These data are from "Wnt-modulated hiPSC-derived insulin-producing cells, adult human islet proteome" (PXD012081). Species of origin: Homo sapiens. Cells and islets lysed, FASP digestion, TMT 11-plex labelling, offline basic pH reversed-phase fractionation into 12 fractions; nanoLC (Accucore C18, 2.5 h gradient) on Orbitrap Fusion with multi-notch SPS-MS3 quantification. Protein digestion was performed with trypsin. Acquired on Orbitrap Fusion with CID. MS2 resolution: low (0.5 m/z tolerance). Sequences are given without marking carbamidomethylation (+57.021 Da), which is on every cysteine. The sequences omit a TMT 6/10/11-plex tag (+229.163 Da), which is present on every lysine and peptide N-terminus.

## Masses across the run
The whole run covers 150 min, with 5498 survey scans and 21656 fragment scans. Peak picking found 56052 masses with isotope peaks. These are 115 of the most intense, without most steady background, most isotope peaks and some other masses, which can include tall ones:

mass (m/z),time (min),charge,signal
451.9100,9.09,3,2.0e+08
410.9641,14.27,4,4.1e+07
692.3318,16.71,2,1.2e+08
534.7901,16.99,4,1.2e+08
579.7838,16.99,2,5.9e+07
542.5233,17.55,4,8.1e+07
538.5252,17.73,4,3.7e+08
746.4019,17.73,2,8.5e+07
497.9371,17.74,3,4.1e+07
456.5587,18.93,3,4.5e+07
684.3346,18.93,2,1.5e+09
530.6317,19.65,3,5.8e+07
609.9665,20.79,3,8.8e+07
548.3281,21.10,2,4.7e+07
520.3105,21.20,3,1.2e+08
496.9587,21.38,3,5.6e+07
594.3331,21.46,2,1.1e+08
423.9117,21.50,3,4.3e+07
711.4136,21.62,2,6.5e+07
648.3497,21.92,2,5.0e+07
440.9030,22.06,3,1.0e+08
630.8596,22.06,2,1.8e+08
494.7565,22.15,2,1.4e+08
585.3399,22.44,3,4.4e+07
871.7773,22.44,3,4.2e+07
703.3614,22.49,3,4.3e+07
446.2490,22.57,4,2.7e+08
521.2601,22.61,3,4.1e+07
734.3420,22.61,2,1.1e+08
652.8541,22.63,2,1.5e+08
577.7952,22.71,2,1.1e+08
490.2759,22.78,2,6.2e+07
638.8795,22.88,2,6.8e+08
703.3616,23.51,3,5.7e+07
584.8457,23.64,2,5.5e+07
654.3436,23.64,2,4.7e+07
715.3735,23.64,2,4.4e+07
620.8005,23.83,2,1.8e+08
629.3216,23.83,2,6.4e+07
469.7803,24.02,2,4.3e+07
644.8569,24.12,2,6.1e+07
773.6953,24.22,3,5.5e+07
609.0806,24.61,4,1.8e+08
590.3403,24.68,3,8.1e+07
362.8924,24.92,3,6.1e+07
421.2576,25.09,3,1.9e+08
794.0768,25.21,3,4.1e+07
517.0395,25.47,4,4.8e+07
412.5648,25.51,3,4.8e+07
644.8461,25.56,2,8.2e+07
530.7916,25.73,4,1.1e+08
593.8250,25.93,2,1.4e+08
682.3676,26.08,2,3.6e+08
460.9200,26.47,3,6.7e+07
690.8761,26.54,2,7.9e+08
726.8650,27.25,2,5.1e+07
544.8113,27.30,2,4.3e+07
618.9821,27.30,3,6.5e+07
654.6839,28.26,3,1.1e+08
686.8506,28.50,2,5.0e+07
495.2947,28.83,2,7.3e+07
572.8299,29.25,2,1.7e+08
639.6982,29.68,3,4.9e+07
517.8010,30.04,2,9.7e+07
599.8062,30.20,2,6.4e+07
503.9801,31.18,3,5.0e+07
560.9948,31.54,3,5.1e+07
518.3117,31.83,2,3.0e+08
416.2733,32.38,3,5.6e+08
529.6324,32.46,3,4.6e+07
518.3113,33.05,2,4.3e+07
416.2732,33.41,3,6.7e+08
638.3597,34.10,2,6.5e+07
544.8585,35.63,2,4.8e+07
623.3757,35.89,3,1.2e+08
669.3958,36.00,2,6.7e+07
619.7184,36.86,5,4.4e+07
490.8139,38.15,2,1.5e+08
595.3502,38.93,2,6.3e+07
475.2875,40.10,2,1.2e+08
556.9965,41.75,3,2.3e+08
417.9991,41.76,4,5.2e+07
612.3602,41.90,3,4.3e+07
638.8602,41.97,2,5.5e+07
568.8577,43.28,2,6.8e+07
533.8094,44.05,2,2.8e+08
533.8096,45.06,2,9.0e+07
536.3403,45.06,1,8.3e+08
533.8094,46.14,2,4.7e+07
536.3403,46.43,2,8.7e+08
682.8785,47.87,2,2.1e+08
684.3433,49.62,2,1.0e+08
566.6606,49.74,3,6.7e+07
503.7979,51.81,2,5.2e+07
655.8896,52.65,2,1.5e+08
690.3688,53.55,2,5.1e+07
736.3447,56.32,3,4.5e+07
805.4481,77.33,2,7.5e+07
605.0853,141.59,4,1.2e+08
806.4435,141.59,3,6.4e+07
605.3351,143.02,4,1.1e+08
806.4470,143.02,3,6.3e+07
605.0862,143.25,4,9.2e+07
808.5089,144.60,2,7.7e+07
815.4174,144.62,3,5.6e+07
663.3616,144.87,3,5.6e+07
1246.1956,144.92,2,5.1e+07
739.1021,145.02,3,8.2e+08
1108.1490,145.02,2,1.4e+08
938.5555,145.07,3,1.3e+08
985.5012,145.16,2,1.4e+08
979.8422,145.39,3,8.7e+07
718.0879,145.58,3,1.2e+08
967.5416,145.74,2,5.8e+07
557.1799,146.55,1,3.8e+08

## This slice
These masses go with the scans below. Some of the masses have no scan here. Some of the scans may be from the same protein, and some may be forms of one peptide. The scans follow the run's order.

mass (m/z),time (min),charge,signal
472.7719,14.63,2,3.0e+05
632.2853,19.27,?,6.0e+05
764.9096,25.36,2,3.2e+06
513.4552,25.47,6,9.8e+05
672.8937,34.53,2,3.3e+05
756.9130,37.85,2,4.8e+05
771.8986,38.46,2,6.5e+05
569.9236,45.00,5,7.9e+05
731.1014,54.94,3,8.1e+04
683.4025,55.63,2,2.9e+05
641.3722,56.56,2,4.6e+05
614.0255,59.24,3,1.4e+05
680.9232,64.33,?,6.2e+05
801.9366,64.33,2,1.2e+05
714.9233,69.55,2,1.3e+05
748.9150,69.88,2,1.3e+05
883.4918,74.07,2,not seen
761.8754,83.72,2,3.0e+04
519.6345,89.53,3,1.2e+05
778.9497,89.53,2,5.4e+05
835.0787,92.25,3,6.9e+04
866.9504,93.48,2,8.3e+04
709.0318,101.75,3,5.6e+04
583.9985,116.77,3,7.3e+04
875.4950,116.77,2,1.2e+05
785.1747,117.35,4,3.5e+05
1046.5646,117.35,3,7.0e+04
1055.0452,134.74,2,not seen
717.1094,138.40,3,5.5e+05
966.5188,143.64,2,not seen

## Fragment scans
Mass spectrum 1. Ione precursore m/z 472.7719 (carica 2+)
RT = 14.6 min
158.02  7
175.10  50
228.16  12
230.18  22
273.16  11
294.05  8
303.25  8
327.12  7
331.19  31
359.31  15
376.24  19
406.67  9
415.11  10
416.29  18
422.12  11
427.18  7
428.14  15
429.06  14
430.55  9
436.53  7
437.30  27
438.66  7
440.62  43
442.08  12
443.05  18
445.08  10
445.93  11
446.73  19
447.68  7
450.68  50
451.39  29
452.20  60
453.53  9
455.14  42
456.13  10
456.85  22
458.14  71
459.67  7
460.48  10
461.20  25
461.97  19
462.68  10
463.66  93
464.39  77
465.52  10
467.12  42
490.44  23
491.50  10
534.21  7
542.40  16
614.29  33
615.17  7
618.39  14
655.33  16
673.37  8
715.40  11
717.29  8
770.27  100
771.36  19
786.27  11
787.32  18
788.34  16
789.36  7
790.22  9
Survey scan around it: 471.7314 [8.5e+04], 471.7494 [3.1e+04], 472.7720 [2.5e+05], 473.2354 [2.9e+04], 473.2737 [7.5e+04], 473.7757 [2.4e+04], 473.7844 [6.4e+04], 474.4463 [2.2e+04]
Identified fragments:
m/z 175.10: y1+
m/z 359.31: y3+
m/z 614.29: y6+
m/z 331.19: b1+
m/z 428.14: b2+
m/z 673.37: b5+
m/z 770.27: b6+
m/z 158.02: y1-NH3+
m/z 655.33: b5-H2O+
m/z 303.25: a1+
m/z 463.66: precursor-H2O++
m/z 615.17: y6+ 13C
m/z 771.36: b6+ 13C
Sequences that fit:
1. TPSASPR | 0.45
2. TSAPPSR | 0.10
More than one sequence is compatible with the scan.
From: Obscurin (OBSCN, Q5VST9), if the peptide is right

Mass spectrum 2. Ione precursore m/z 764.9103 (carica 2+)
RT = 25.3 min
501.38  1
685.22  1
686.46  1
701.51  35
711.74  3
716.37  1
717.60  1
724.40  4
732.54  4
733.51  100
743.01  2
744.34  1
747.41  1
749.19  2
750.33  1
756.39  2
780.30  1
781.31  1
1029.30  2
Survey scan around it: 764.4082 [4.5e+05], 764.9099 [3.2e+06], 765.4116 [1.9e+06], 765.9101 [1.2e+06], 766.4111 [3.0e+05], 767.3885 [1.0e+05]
Identified fragments: none made
Sequences that fit:
1. GVTM[+15.9949]DVGM[+15.9949]TK | 0.60
From: HBS1-like protein (HBS1L, Q9Y450), if the peptide is right

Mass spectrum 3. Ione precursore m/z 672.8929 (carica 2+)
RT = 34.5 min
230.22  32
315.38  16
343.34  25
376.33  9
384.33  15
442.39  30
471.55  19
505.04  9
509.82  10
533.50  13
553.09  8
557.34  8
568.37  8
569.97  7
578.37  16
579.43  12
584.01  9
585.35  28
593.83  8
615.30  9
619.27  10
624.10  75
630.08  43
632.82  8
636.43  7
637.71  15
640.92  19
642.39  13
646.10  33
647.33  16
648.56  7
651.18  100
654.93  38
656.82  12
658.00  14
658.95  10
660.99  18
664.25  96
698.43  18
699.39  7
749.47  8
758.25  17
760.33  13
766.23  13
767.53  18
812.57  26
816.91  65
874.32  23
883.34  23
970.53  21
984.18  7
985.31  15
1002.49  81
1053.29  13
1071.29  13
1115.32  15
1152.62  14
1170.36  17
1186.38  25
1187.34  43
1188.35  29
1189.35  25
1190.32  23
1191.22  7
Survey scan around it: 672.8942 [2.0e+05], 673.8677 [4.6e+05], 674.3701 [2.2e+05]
Identified fragments:
m/z 533.50: y5+
m/z 760.33: y7+
m/z 874.32: y8+
m/z 1002.49: y9+
m/z 343.34: b1+
m/z 471.55: b2+
m/z 585.35: b3+
m/z 698.43: b4+
m/z 812.57: b5+
m/z 883.34: b6+
m/z 970.53: b7+
m/z 568.37: b3-NH3+
m/z 1152.62: b9-H2O+
m/z 557.34: a3+
m/z 315.38: a1+ or y6-H2O++
m/z 664.25: precursor-H2O++
m/z 699.39: b4+ 13C
Sequences that fit:
1. IQNLNASTVR | 0.99
From: F-box/WD repeat-containing protein 5 (FBXW5, Q969U6)

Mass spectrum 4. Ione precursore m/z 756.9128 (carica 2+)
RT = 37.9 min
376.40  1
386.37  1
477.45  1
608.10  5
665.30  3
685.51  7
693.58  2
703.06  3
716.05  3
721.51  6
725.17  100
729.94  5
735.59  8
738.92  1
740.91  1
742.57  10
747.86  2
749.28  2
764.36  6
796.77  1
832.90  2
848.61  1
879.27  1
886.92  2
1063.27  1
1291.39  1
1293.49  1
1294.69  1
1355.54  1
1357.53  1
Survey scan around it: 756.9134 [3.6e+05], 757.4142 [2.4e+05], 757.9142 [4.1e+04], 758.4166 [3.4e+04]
Identified fragments:
m/z 665.30: y4+
m/z 764.36: y5+
m/z 721.51: a5+
m/z 747.86: precursor-H2O++
Sequences that fit:
1. GVTM[+15.9949]DVGMTK | 0.90
From: HBS1-like protein (HBS1L, Q9Y450)

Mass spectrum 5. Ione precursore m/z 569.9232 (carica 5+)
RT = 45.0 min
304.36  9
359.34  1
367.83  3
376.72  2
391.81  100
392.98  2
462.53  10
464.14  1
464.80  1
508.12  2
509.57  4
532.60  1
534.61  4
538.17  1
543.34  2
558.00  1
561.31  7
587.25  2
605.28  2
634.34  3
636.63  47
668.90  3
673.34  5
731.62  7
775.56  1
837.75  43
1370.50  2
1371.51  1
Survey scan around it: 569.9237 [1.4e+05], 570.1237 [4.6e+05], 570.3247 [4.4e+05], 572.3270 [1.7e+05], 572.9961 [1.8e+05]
Identified fragments: none made
Sequences that fit: not identified

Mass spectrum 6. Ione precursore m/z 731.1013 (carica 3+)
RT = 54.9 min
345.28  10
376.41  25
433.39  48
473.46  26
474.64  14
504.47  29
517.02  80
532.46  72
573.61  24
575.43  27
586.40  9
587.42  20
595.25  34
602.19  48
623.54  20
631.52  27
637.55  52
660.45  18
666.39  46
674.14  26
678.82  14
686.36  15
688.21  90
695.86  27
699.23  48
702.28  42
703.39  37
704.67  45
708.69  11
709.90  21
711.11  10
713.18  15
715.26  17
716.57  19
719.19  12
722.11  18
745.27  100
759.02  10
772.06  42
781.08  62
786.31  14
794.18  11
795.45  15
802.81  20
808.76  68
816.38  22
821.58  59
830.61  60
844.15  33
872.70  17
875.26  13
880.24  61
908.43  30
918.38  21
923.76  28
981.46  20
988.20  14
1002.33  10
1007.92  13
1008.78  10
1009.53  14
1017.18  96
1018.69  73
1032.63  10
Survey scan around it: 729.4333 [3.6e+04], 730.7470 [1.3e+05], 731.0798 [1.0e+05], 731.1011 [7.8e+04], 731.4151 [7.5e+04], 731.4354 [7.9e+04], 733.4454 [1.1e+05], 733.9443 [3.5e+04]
Identified fragments:
m/z 376.41: y1+
m/z 433.39: y2+
m/z 532.46: y3+
m/z 631.52: y4+
m/z 918.38: y7+
m/z 688.21: y12++
m/z 802.81: y15++
m/z 587.42: b1+
m/z 816.38: b4+
m/z 1032.63: b6+
m/z 517.02: b6++
m/z 573.61: b7++
m/z 602.19: b8++
m/z 637.55: b9++
m/z 781.08: b12++
m/z 830.61: b13++
m/z 880.24: b14++
m/z 908.43: b15++
Sequences that fit:
1. KAASTDLGAGETVVGK | 0.99
From: R3H domain-containing protein 1 (R3HDM1, Q15032)

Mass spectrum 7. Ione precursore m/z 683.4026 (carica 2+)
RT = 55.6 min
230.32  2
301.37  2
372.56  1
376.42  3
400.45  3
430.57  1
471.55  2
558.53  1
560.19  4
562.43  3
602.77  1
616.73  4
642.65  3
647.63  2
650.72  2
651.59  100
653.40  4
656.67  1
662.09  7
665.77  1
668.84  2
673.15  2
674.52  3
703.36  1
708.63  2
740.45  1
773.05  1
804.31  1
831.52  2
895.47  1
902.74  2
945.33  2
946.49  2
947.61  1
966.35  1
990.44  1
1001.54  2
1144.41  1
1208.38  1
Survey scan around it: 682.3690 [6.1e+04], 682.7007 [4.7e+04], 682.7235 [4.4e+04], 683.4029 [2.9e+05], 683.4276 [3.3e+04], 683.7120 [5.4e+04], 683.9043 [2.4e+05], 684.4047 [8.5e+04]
Identified fragments:
m/z 376.42: y1+
m/z 562.43: y2+
m/z 301.37: b1+
m/z 400.45: b2+
m/z 471.55: b3+
m/z 674.52: precursor-H2O++
Sequences that fit:
1. AVASM[+15.9949]VWK | 0.90
From: Mitochondrial intermediate peptidase (MIPEP, Q99797)

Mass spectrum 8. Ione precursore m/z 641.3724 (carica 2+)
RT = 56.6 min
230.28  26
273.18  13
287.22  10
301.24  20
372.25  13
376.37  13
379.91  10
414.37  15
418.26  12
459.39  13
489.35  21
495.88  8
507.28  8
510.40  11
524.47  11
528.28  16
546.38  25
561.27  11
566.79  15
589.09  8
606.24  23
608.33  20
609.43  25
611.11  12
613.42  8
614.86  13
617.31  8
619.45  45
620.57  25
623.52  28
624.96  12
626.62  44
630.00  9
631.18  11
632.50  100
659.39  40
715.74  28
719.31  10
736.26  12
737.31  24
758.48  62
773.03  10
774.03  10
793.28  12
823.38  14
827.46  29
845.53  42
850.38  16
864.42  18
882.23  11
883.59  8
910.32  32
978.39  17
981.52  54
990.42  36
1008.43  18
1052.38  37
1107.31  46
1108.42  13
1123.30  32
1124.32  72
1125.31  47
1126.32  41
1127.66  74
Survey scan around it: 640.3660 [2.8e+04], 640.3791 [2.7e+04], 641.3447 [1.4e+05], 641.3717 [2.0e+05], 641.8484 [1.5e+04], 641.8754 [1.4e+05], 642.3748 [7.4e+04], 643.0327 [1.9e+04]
Identified fragments:
m/z 823.38: y7+
m/z 910.32: y8+
m/z 981.52: y9+
m/z 301.24: b1+
m/z 372.25: b2+
m/z 459.39: b3+
m/z 546.38: b4+
m/z 659.39: b5+
m/z 758.48: b6+
m/z 845.53: b7+
m/z 1008.43: b8+
m/z 507.28: y4-NH3+
m/z 528.28: b4-H2O+
m/z 827.46: b7-H2O+
m/z 273.18: a1+
m/z 632.50: precursor-H2O++
Sequences that fit:
1. AASSLVSYVR | 0.99
From: Protein FAM234B (FAM234B, A2RU67)

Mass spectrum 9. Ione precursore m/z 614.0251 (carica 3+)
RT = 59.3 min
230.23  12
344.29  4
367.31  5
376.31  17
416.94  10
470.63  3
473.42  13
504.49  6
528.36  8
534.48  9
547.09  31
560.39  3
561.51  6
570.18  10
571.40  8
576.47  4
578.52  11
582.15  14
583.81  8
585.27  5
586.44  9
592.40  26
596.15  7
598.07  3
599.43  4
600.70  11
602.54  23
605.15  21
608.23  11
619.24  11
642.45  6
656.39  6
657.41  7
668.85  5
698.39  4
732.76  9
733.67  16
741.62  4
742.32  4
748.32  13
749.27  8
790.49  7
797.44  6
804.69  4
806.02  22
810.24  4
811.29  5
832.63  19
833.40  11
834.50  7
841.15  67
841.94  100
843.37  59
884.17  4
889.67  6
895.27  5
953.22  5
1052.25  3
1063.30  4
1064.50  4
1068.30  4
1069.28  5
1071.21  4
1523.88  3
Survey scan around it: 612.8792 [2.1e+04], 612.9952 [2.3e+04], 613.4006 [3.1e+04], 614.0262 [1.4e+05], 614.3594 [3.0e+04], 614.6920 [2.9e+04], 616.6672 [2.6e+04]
Identified fragments:
m/z 376.31: y1+
m/z 733.67: y2+
m/z 367.31: y2++
m/z 832.63: y3+
m/z 416.94: y3++
m/z 473.42: y4++
m/z 547.09: y5++
m/z 668.85: y7++
m/z 344.29: b1+
m/z 619.24: b3+
m/z 748.32: b4+
m/z 895.27: b5+
m/z 732.76: b8++
m/z 602.54: y6-H2O++
m/z 608.23: precursor-H2O+++
Sequences that fit:
1. NCDEFLVKK | 0.99
From: Cytoplasmic aconitate hydratase (ACO1, P21399)

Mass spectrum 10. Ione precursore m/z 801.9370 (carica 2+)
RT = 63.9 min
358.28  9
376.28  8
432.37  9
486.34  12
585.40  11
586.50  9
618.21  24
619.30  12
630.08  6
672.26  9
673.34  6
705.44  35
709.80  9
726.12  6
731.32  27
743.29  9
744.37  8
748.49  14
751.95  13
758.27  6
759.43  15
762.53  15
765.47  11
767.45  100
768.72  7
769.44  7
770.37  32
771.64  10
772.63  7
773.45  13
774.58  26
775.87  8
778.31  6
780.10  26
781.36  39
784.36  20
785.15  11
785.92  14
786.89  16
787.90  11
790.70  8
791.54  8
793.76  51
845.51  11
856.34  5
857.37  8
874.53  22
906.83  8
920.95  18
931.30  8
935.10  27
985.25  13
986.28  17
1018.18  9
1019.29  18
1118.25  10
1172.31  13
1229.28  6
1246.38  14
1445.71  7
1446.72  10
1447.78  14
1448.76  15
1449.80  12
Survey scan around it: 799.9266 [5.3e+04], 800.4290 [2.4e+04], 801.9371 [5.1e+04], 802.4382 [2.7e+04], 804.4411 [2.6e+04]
Identified fragments:
m/z 432.37: y4+
m/z 618.21: y6+
m/z 931.30: y9+
m/z 358.28: b1+
m/z 486.34: b2+
m/z 585.40: b3+
m/z 672.26: b4+
m/z 743.29: b5+
m/z 856.34: b6+
m/z 793.76: precursor-NH3++
m/z 619.30: y6+ 13C
Sequences that fit:
1. QQVSALEGELSGR | 0.90
From: KN motif and ankyrin repeat domain-containing protein 4 (KANK4, Q5T7N3)

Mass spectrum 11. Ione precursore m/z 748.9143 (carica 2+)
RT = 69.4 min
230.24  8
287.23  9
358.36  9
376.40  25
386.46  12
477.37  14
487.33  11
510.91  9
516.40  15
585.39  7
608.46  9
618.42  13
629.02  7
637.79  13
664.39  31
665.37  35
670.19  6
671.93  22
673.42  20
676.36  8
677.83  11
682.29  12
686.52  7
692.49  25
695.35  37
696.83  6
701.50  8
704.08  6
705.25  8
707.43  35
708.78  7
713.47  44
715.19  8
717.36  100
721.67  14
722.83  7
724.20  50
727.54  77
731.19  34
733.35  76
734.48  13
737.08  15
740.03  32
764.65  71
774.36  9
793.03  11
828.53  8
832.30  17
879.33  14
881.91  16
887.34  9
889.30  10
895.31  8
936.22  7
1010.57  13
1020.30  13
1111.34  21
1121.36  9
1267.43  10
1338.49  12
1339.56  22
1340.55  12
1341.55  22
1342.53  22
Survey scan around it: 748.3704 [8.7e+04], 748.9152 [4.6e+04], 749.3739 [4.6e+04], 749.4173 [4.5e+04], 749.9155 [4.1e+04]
Identified fragments:
m/z 376.40: y1+
m/z 477.37: y2+
m/z 608.46: y3+
m/z 665.37: y4+
m/z 764.65: y5+
m/z 879.33: y6+
m/z 1010.57: y7+
m/z 1111.34: y8+
m/z 287.23: b1+
m/z 386.46: b2+
m/z 487.33: b3+
m/z 618.42: b4+
m/z 733.35: b5+
m/z 832.30: b6+
m/z 889.30: b7+
m/z 1020.30: b8+
m/z 1121.36: b9+
m/z 715.19: b5-H2O+
m/z 705.25: a5+
m/z 358.36: a2+ or y1-H2O+
m/z 740.03: precursor-H2O++
m/z 734.48: b5+ 13C
Sequences that fit:
1. GVTMDVGMTK | 0.99
From: HBS1-like protein (HBS1L, Q9Y450)

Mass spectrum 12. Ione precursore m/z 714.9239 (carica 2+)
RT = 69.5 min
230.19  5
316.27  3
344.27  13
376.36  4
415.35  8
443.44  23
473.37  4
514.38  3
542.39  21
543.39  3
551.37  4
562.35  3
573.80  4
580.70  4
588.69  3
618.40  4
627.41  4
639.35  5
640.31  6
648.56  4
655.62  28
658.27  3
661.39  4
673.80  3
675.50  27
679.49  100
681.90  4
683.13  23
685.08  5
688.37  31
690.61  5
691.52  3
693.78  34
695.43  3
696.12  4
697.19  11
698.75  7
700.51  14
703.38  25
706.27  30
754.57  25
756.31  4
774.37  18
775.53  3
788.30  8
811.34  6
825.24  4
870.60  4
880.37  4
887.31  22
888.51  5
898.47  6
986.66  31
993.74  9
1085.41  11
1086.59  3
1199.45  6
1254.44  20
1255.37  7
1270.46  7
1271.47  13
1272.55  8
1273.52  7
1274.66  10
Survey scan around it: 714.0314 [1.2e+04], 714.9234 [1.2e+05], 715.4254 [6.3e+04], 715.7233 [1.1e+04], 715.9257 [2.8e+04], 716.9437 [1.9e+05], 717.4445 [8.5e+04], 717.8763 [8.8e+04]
Identified fragments:
m/z 618.40: y5+
m/z 675.50: y6+
m/z 774.37: y7+
m/z 887.31: y8+
m/z 986.66: y9+
m/z 1085.41: y10+
m/z 344.27: b1+
m/z 443.44: b2+
m/z 542.39: b3+
m/z 655.62: b4+
m/z 754.57: b5+
m/z 898.47: b7+
m/z 756.31: y7-H2O+
m/z 993.74: b8-H2O+
m/z 316.27: a1+
m/z 415.35: a2+
m/z 627.41: a4+
m/z 706.27: precursor-H2O++
m/z 775.53: y7+ 13C
m/z 888.51: y8+ 13C
m/z 1086.59: y10+ 13C
Sequences that fit:
1. NVVLVGSLQDR | 0.99
From: Protein FAM135A (FAM135A, Q9P2D6)

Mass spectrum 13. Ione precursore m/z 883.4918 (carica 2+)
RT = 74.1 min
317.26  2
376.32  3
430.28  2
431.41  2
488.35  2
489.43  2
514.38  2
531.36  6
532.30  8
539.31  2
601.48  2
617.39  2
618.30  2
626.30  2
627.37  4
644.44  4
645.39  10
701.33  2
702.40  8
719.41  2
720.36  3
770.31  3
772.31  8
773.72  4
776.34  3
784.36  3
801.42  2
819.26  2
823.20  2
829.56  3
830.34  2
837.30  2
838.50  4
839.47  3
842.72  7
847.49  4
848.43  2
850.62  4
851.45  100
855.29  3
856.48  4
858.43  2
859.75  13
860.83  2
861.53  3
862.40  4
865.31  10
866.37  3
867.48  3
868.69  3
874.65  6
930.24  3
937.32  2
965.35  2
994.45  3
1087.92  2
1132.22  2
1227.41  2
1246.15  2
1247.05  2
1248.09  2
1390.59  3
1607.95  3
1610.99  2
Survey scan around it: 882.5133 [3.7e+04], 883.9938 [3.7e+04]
Identified fragments:
m/z 376.32: y1+
m/z 719.41: y4+
m/z 847.49: y5+
m/z 994.45: y6+
m/z 772.31: b5+
m/z 1390.59: b10+
m/z 701.33: y4-H2O+
m/z 702.40: y4-NH3+
m/z 829.56: y5-H2O+
m/z 874.65: precursor-H2O++
m/z 848.43: y5+ 13C
Sequences that fit:
1. INLSDM[+15.9949]QTEIK | 0.90
From: Vesicle-trafficking protein SEC22a (SEC22A, Q96IW7)

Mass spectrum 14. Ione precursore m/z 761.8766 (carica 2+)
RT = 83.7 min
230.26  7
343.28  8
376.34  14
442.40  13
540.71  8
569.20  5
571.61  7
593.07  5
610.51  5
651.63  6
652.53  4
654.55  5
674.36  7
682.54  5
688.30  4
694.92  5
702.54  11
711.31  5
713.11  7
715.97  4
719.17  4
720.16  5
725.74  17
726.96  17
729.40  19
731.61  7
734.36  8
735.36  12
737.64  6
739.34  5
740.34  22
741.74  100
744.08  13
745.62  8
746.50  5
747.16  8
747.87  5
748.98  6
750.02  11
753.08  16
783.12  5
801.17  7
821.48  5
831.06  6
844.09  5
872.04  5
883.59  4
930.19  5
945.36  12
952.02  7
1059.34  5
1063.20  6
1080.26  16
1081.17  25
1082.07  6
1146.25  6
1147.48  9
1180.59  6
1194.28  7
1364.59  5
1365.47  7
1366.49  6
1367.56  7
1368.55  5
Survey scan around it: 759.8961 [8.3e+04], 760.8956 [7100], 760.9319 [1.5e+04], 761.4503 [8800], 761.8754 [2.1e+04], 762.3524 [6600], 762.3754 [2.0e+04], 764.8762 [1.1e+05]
Identified fragments:
m/z 821.48: y6+
m/z 442.40: b2+
m/z 571.61: b3+
m/z 702.54: b4+
m/z 674.36: a4+
m/z 753.08: precursor-H2O++
Sequences that fit:
1. VLEMVEECER | 0.99
From: Tuftelin-interacting protein 11 (TFIP11, Q9UBB9)

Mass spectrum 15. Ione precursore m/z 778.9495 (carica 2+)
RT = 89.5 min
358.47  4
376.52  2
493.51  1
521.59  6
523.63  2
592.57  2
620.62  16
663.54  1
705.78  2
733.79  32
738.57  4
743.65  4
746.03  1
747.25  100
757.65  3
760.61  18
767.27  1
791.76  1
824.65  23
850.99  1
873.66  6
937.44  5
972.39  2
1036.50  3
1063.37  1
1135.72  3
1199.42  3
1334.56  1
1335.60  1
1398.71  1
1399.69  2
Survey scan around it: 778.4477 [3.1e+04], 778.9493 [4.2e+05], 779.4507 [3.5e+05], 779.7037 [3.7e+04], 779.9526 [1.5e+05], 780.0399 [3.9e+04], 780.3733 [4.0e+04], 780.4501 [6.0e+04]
Identified fragments:
m/z 376.52: y1+
m/z 523.63: y2+
m/z 824.65: y5+
m/z 521.59: b2+
m/z 620.62: b3+
m/z 733.79: b4+
Sequences that fit:
1. QYVIPGM[+15.9949]FK | 0.99
From: Cytoplasmic aconitate hydratase (ACO1, P21399)

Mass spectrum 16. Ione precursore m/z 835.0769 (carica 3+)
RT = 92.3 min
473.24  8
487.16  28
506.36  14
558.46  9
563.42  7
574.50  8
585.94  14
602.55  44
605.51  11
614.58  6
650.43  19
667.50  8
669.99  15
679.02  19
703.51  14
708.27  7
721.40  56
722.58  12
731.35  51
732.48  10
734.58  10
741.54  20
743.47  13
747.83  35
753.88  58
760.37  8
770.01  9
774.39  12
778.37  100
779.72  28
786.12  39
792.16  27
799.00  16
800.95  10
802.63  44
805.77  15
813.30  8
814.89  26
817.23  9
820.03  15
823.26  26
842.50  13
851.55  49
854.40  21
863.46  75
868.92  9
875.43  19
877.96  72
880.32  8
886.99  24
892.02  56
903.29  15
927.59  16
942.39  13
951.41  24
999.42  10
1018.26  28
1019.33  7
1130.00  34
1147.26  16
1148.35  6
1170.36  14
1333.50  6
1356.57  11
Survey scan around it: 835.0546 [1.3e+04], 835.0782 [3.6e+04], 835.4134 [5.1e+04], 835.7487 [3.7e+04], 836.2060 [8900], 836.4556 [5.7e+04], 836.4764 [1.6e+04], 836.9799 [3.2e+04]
Identified fragments: none made
Sequences that fit: not identified

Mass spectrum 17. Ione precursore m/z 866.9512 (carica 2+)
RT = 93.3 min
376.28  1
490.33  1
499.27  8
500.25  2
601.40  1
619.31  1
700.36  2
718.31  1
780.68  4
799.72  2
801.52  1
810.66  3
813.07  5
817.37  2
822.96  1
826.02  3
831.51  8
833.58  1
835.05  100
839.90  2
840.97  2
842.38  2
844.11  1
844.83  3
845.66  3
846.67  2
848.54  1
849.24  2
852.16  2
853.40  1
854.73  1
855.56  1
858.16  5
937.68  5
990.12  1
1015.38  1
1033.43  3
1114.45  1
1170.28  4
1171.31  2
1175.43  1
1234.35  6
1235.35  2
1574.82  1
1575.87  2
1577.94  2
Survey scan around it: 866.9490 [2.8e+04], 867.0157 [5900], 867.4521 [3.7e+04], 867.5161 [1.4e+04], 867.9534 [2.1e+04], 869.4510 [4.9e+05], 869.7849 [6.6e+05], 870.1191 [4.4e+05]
Identified fragments:
m/z 499.27: b3+
m/z 817.37: b6+
m/z 858.16: precursor-H2O++
m/z 500.25: b3+ 13C
Sequences that fit:
1. GPDGCTPLM[+15.9949]LASLR | 0.60
2. VSHM[+15.9949]GEDLENK | 0.15
More than one sequence is compatible with the scan.
From: Neurogenic locus notch homolog protein 2 (NOTCH2, Q04721), if the peptide is right

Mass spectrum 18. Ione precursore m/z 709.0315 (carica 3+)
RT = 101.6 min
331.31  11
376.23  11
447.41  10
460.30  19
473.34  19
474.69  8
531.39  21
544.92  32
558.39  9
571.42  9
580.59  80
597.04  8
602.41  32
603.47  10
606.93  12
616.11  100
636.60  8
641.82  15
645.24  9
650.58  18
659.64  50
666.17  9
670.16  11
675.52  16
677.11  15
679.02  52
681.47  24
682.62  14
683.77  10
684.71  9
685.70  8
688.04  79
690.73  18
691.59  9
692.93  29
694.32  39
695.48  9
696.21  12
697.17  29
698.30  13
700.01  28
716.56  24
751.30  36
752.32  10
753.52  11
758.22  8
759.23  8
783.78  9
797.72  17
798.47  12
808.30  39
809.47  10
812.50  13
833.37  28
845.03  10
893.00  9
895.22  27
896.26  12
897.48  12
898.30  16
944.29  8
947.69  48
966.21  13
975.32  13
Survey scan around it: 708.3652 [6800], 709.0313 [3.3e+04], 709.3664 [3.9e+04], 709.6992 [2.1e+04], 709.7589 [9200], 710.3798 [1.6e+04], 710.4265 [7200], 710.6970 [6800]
Identified fragments:
m/z 460.30: y4+
m/z 531.39: y5+
m/z 694.32: y6+
m/z 751.30: y7+
m/z 808.30: y8+
m/z 602.41: b4+
m/z 812.50: b6+
m/z 544.92: b8++
m/z 580.59: b9++
m/z 616.11: b10++
m/z 659.64: b11++
m/z 688.04: b12++
m/z 716.56: b13++
m/z 833.37: b15++
m/z 947.69: b17++
m/z 474.69: y10-H2O++
m/z 679.02: b12-H2O++
m/z 473.34: a3+
m/z 331.31: y3+ or b1+
m/z 898.30: y18++ or b16++
m/z 603.47: b4+ 13C
m/z 695.48: y6+ 13C
m/z 752.32: y7+ 13C
m/z 809.47: y8+ 13C
Sequences that fit:
1. TGLTPLM[+15.9949]EAASGGYAEVGR | 0.99
From: Ankyrin repeat and KH domain-containing protein 1 (ANKHD1, Q8IWZ3) (or a close relative)

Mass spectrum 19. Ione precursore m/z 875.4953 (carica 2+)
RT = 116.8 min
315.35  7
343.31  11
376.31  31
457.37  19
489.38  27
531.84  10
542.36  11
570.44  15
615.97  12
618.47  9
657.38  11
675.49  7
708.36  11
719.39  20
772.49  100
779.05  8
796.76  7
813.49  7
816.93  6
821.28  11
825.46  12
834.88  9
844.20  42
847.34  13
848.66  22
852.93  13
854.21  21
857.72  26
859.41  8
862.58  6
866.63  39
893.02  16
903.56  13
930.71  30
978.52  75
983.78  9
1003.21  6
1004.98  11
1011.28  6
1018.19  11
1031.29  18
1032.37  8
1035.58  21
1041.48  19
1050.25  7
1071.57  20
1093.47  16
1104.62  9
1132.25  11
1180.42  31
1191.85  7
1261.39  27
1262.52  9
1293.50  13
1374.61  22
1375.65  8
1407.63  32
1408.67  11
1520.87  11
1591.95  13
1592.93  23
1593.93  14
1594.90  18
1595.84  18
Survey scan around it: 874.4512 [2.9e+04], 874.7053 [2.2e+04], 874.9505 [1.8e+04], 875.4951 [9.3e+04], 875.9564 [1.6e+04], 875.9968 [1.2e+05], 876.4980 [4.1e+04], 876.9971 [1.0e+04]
Compared with scan 13, the neutral mass is about 15.99 Da lighter. Shared peaks include that scan's b5+, y1+, y4+ and y5+. Shifted by that mass: scan 13's b10+ to 1374.61, y6+ to 978.52.
Identified fragments:
m/z 376.31: y1+
m/z 489.38: y2+
m/z 618.47: y3+
m/z 719.39: y4+
m/z 847.34: y5+
m/z 978.52: y6+
m/z 1093.47: y7+
m/z 1180.42: y8+
m/z 1293.50: y9+
m/z 1407.63: y10+
m/z 343.31: b1+
m/z 457.37: b2+
m/z 570.44: b3+
m/z 657.38: b4+
m/z 772.49: b5+
m/z 903.56: b6+
m/z 1031.29: b7+
m/z 1261.39: b9+
m/z 1374.61: b10+
m/z 315.35: a1+
m/z 542.36: a3+
m/z 866.63: precursor-H2O++
m/z 1032.37: b7+ 13C
m/z 1262.52: b9+ 13C
m/z 1375.65: b10+ 13C
m/z 1408.67: y10+ 13C
Sequences that fit:
1. INLSDMQTEIK | 0.99
From: Vesicle-trafficking protein SEC22a (SEC22A, Q96IW7)

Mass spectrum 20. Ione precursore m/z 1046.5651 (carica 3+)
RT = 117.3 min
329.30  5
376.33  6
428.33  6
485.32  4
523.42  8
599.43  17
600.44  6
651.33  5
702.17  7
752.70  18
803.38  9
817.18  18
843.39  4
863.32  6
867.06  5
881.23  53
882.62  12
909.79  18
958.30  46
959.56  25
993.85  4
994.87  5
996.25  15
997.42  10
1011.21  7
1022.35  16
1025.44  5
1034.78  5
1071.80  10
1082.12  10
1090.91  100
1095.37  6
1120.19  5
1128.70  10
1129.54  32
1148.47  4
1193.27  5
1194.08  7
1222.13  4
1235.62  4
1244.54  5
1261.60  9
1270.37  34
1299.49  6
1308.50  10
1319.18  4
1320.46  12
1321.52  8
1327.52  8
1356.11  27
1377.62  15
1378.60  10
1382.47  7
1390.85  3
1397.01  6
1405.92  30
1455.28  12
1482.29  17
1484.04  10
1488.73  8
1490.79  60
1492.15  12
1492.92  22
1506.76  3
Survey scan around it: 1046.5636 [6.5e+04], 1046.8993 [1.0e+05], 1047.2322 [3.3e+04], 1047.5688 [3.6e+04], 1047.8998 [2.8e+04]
Identified fragments:
m/z 651.33: y3+
m/z 881.23: y5+
m/z 996.25: y6+
m/z 1095.37: y7+
m/z 1320.46: y9+
m/z 1377.62: y10+
m/z 1090.91: y15++
m/z 1270.37: y18++
m/z 1327.52: y19++
m/z 1356.11: y20++
m/z 485.32: b3+
m/z 599.43: b4+
m/z 843.39: b6+
m/z 958.30: b7+
m/z 817.18: b11++
m/z 909.79: b13++
m/z 1022.35: b15++
m/z 1071.80: b16++
m/z 1129.54: b17++
m/z 1308.50: b20++
m/z 863.32: y5-H2O+
m/z 1261.60: y18-NH3++ or y18-H2O++
m/z 600.44: b4+ 13C
m/z 997.42: y6+ 13C
m/z 1321.52: y9+ 13C
m/z 1378.60: y10+ 13C
Sequences that fit:
1. VVGNPFDSKTEQGPQVDETQFK | 0.99
From: Aldehyde dehydrogenase, mitochondrial (ALDH2, P05091)

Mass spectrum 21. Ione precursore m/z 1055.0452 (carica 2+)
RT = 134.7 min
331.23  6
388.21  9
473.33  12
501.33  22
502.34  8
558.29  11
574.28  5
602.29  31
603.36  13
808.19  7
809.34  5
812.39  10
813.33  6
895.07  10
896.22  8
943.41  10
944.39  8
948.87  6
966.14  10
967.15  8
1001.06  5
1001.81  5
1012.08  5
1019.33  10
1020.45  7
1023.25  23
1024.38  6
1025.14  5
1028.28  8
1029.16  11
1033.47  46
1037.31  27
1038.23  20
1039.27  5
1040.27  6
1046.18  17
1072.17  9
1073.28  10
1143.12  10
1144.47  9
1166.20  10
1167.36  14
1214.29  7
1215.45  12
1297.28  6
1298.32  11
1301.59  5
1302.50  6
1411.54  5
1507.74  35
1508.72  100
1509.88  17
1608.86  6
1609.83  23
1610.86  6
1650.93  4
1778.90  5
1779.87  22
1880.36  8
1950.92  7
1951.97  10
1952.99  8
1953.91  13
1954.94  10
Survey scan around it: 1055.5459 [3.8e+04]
Against scan 18, this peptide measures about 16.00 Da lighter. Recurring here: scan 18's b4+, b6+ and y8+.
Identified fragments:
m/z 808.19: y8+
m/z 895.07: y9+
m/z 966.14: y10+
m/z 1037.31: y11+
m/z 1166.20: y12+
m/z 1507.74: y15+
m/z 1608.86: y16+
m/z 388.21: b2+
m/z 501.33: b3+
m/z 602.29: b4+
m/z 812.39: b6+
m/z 943.41: b7+
m/z 1301.59: b11+
m/z 1019.33: y11-H2O+
m/z 473.33: a3+
m/z 574.28: a4+
m/z 1046.18: precursor-H2O++
m/z 502.34: b3+ 13C
m/z 603.36: b4+ 13C
m/z 809.34: y8+ 13C
m/z 813.33: b6+ 13C
m/z 967.15: y10+ 13C
m/z 1038.23: y11+ 13C
Sequences that fit:
1. TGLTPLMEAASGGYAEVGR | 0.99
From: Ankyrin repeat and KH domain-containing protein 1 (ANKHD1, Q8IWZ3) (or a close relative)

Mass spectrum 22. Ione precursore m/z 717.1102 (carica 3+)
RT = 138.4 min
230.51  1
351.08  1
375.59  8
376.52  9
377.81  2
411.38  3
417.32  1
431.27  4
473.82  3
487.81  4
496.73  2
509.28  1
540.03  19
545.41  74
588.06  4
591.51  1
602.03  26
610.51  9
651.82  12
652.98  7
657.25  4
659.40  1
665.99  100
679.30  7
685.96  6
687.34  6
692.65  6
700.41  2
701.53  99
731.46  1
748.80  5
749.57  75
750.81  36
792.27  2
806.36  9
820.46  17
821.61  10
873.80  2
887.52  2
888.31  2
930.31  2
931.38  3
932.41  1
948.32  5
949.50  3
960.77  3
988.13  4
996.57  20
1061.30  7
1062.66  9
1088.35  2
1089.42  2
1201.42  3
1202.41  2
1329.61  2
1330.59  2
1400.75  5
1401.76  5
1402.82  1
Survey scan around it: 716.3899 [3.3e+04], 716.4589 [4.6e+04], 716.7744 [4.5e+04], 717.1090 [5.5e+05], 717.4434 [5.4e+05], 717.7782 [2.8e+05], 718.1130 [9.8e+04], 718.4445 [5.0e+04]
Identified fragments:
m/z 376.52: y1+
m/z 820.46: y5+
m/z 700.41: b2+
m/z 1329.61: b7+
m/z 1400.75: b8+
m/z 806.36: b10++
m/z 887.52: b11++
m/z 749.57: y4+ or b9++
m/z 821.61: y5+ 13C
m/z 1330.59: b7+ 13C
m/z 1401.76: b8+ 13C
Sequences that fit:
1. KICLDLQAPLYK | 0.70
2. KKQEQALMEK | 0.20
More than one sequence is compatible with the scan.
From: Platelet factor 4 (PF4, P02776), if the peptide is right

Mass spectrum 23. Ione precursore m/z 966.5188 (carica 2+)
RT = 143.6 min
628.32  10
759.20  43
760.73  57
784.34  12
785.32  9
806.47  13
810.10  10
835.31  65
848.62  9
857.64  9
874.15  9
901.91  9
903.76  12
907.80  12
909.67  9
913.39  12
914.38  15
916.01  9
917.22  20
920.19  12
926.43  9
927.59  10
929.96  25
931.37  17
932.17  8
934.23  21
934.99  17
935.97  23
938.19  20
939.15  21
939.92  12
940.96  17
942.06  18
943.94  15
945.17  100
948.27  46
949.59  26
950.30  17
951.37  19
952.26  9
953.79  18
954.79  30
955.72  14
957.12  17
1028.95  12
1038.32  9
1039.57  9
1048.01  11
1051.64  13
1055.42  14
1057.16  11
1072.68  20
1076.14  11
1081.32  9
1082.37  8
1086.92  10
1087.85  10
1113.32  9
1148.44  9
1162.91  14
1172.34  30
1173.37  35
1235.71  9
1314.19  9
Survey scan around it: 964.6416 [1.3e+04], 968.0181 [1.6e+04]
Identified fragments: none made
Sequences that fit: no reliable match

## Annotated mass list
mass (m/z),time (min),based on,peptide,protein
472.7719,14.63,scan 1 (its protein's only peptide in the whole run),TPSASPR (only a guess),"OBSCN, if the peptide is right (rests on one peptide)"
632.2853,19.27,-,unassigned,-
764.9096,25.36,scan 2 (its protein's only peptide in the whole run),GVTM[+15.9949]DVGM[+15.9949]TK (uncertain),"HBS1L, if the peptide is right (rests on one peptide)"
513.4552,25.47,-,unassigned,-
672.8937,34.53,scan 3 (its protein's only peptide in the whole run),IQNLNASTVR,FBXW5 (rests on one peptide)
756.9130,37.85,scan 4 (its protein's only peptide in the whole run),GVTM[+15.9949]DVGMTK,HBS1L (rests on one peptide)
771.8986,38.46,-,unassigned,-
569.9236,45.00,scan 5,unassigned,-
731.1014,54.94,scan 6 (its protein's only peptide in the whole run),KAASTDLGAGETVVGK,R3HDM1 (rests on one peptide)
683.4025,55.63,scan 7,AVASM[+15.9949]VWK,MIPEP
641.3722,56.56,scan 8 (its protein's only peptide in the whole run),AASSLVSYVR,FAM234B (rests on one peptide)
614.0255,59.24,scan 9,NCDEFLVKK,ACO1
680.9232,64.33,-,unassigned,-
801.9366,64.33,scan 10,QQVSALEGELSGR,KANK4
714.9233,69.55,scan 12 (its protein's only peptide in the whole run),NVVLVGSLQDR,FAM135A (rests on one peptide)
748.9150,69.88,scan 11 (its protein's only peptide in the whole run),GVTMDVGMTK,HBS1L (rests on one peptide)
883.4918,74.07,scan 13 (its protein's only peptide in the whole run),INLSDM[+15.9949]QTEIK,SEC22A (rests on one peptide)
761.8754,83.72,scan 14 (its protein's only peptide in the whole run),VLEMVEECER,TFIP11 (rests on one peptide)
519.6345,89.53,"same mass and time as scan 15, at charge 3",QYVIPGM[+15.9949]FK,ACO1
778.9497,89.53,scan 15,QYVIPGM[+15.9949]FK,ACO1
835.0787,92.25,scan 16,unassigned,-
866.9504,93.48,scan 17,GPDGCTPLM[+15.9949]LASLR (uncertain),"NOTCH2, if the peptide is right"
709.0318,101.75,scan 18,TGLTPLM[+15.9949]EAASGGYAEVGR,ANKHD1 (or a close relative)
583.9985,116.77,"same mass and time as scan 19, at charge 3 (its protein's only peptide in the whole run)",INLSDMQTEIK,SEC22A (rests on one peptide)
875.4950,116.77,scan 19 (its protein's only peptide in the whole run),INLSDMQTEIK,SEC22A (rests on one peptide)
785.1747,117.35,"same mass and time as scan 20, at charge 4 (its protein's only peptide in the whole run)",VVGNPFDSKTEQGPQVDETQFK,ALDH2 (rests on one peptide)
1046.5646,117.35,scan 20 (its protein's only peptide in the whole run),VVGNPFDSKTEQGPQVDETQFK,ALDH2 (rests on one peptide)
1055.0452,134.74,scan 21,TGLTPLMEAASGGYAEVGR,ANKHD1 (or a close relative)
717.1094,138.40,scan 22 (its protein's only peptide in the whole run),KICLDLQAPLYK (uncertain),"PF4, if the peptide is right (rests on one peptide)"
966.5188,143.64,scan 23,unassigned,-

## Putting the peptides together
- Scans 9 and 15: 2 peptides of Cytoplasmic aconitate hydratase (ACO1, P21399). These scans cover residues 49-57 and 602-610 of its 889 residues.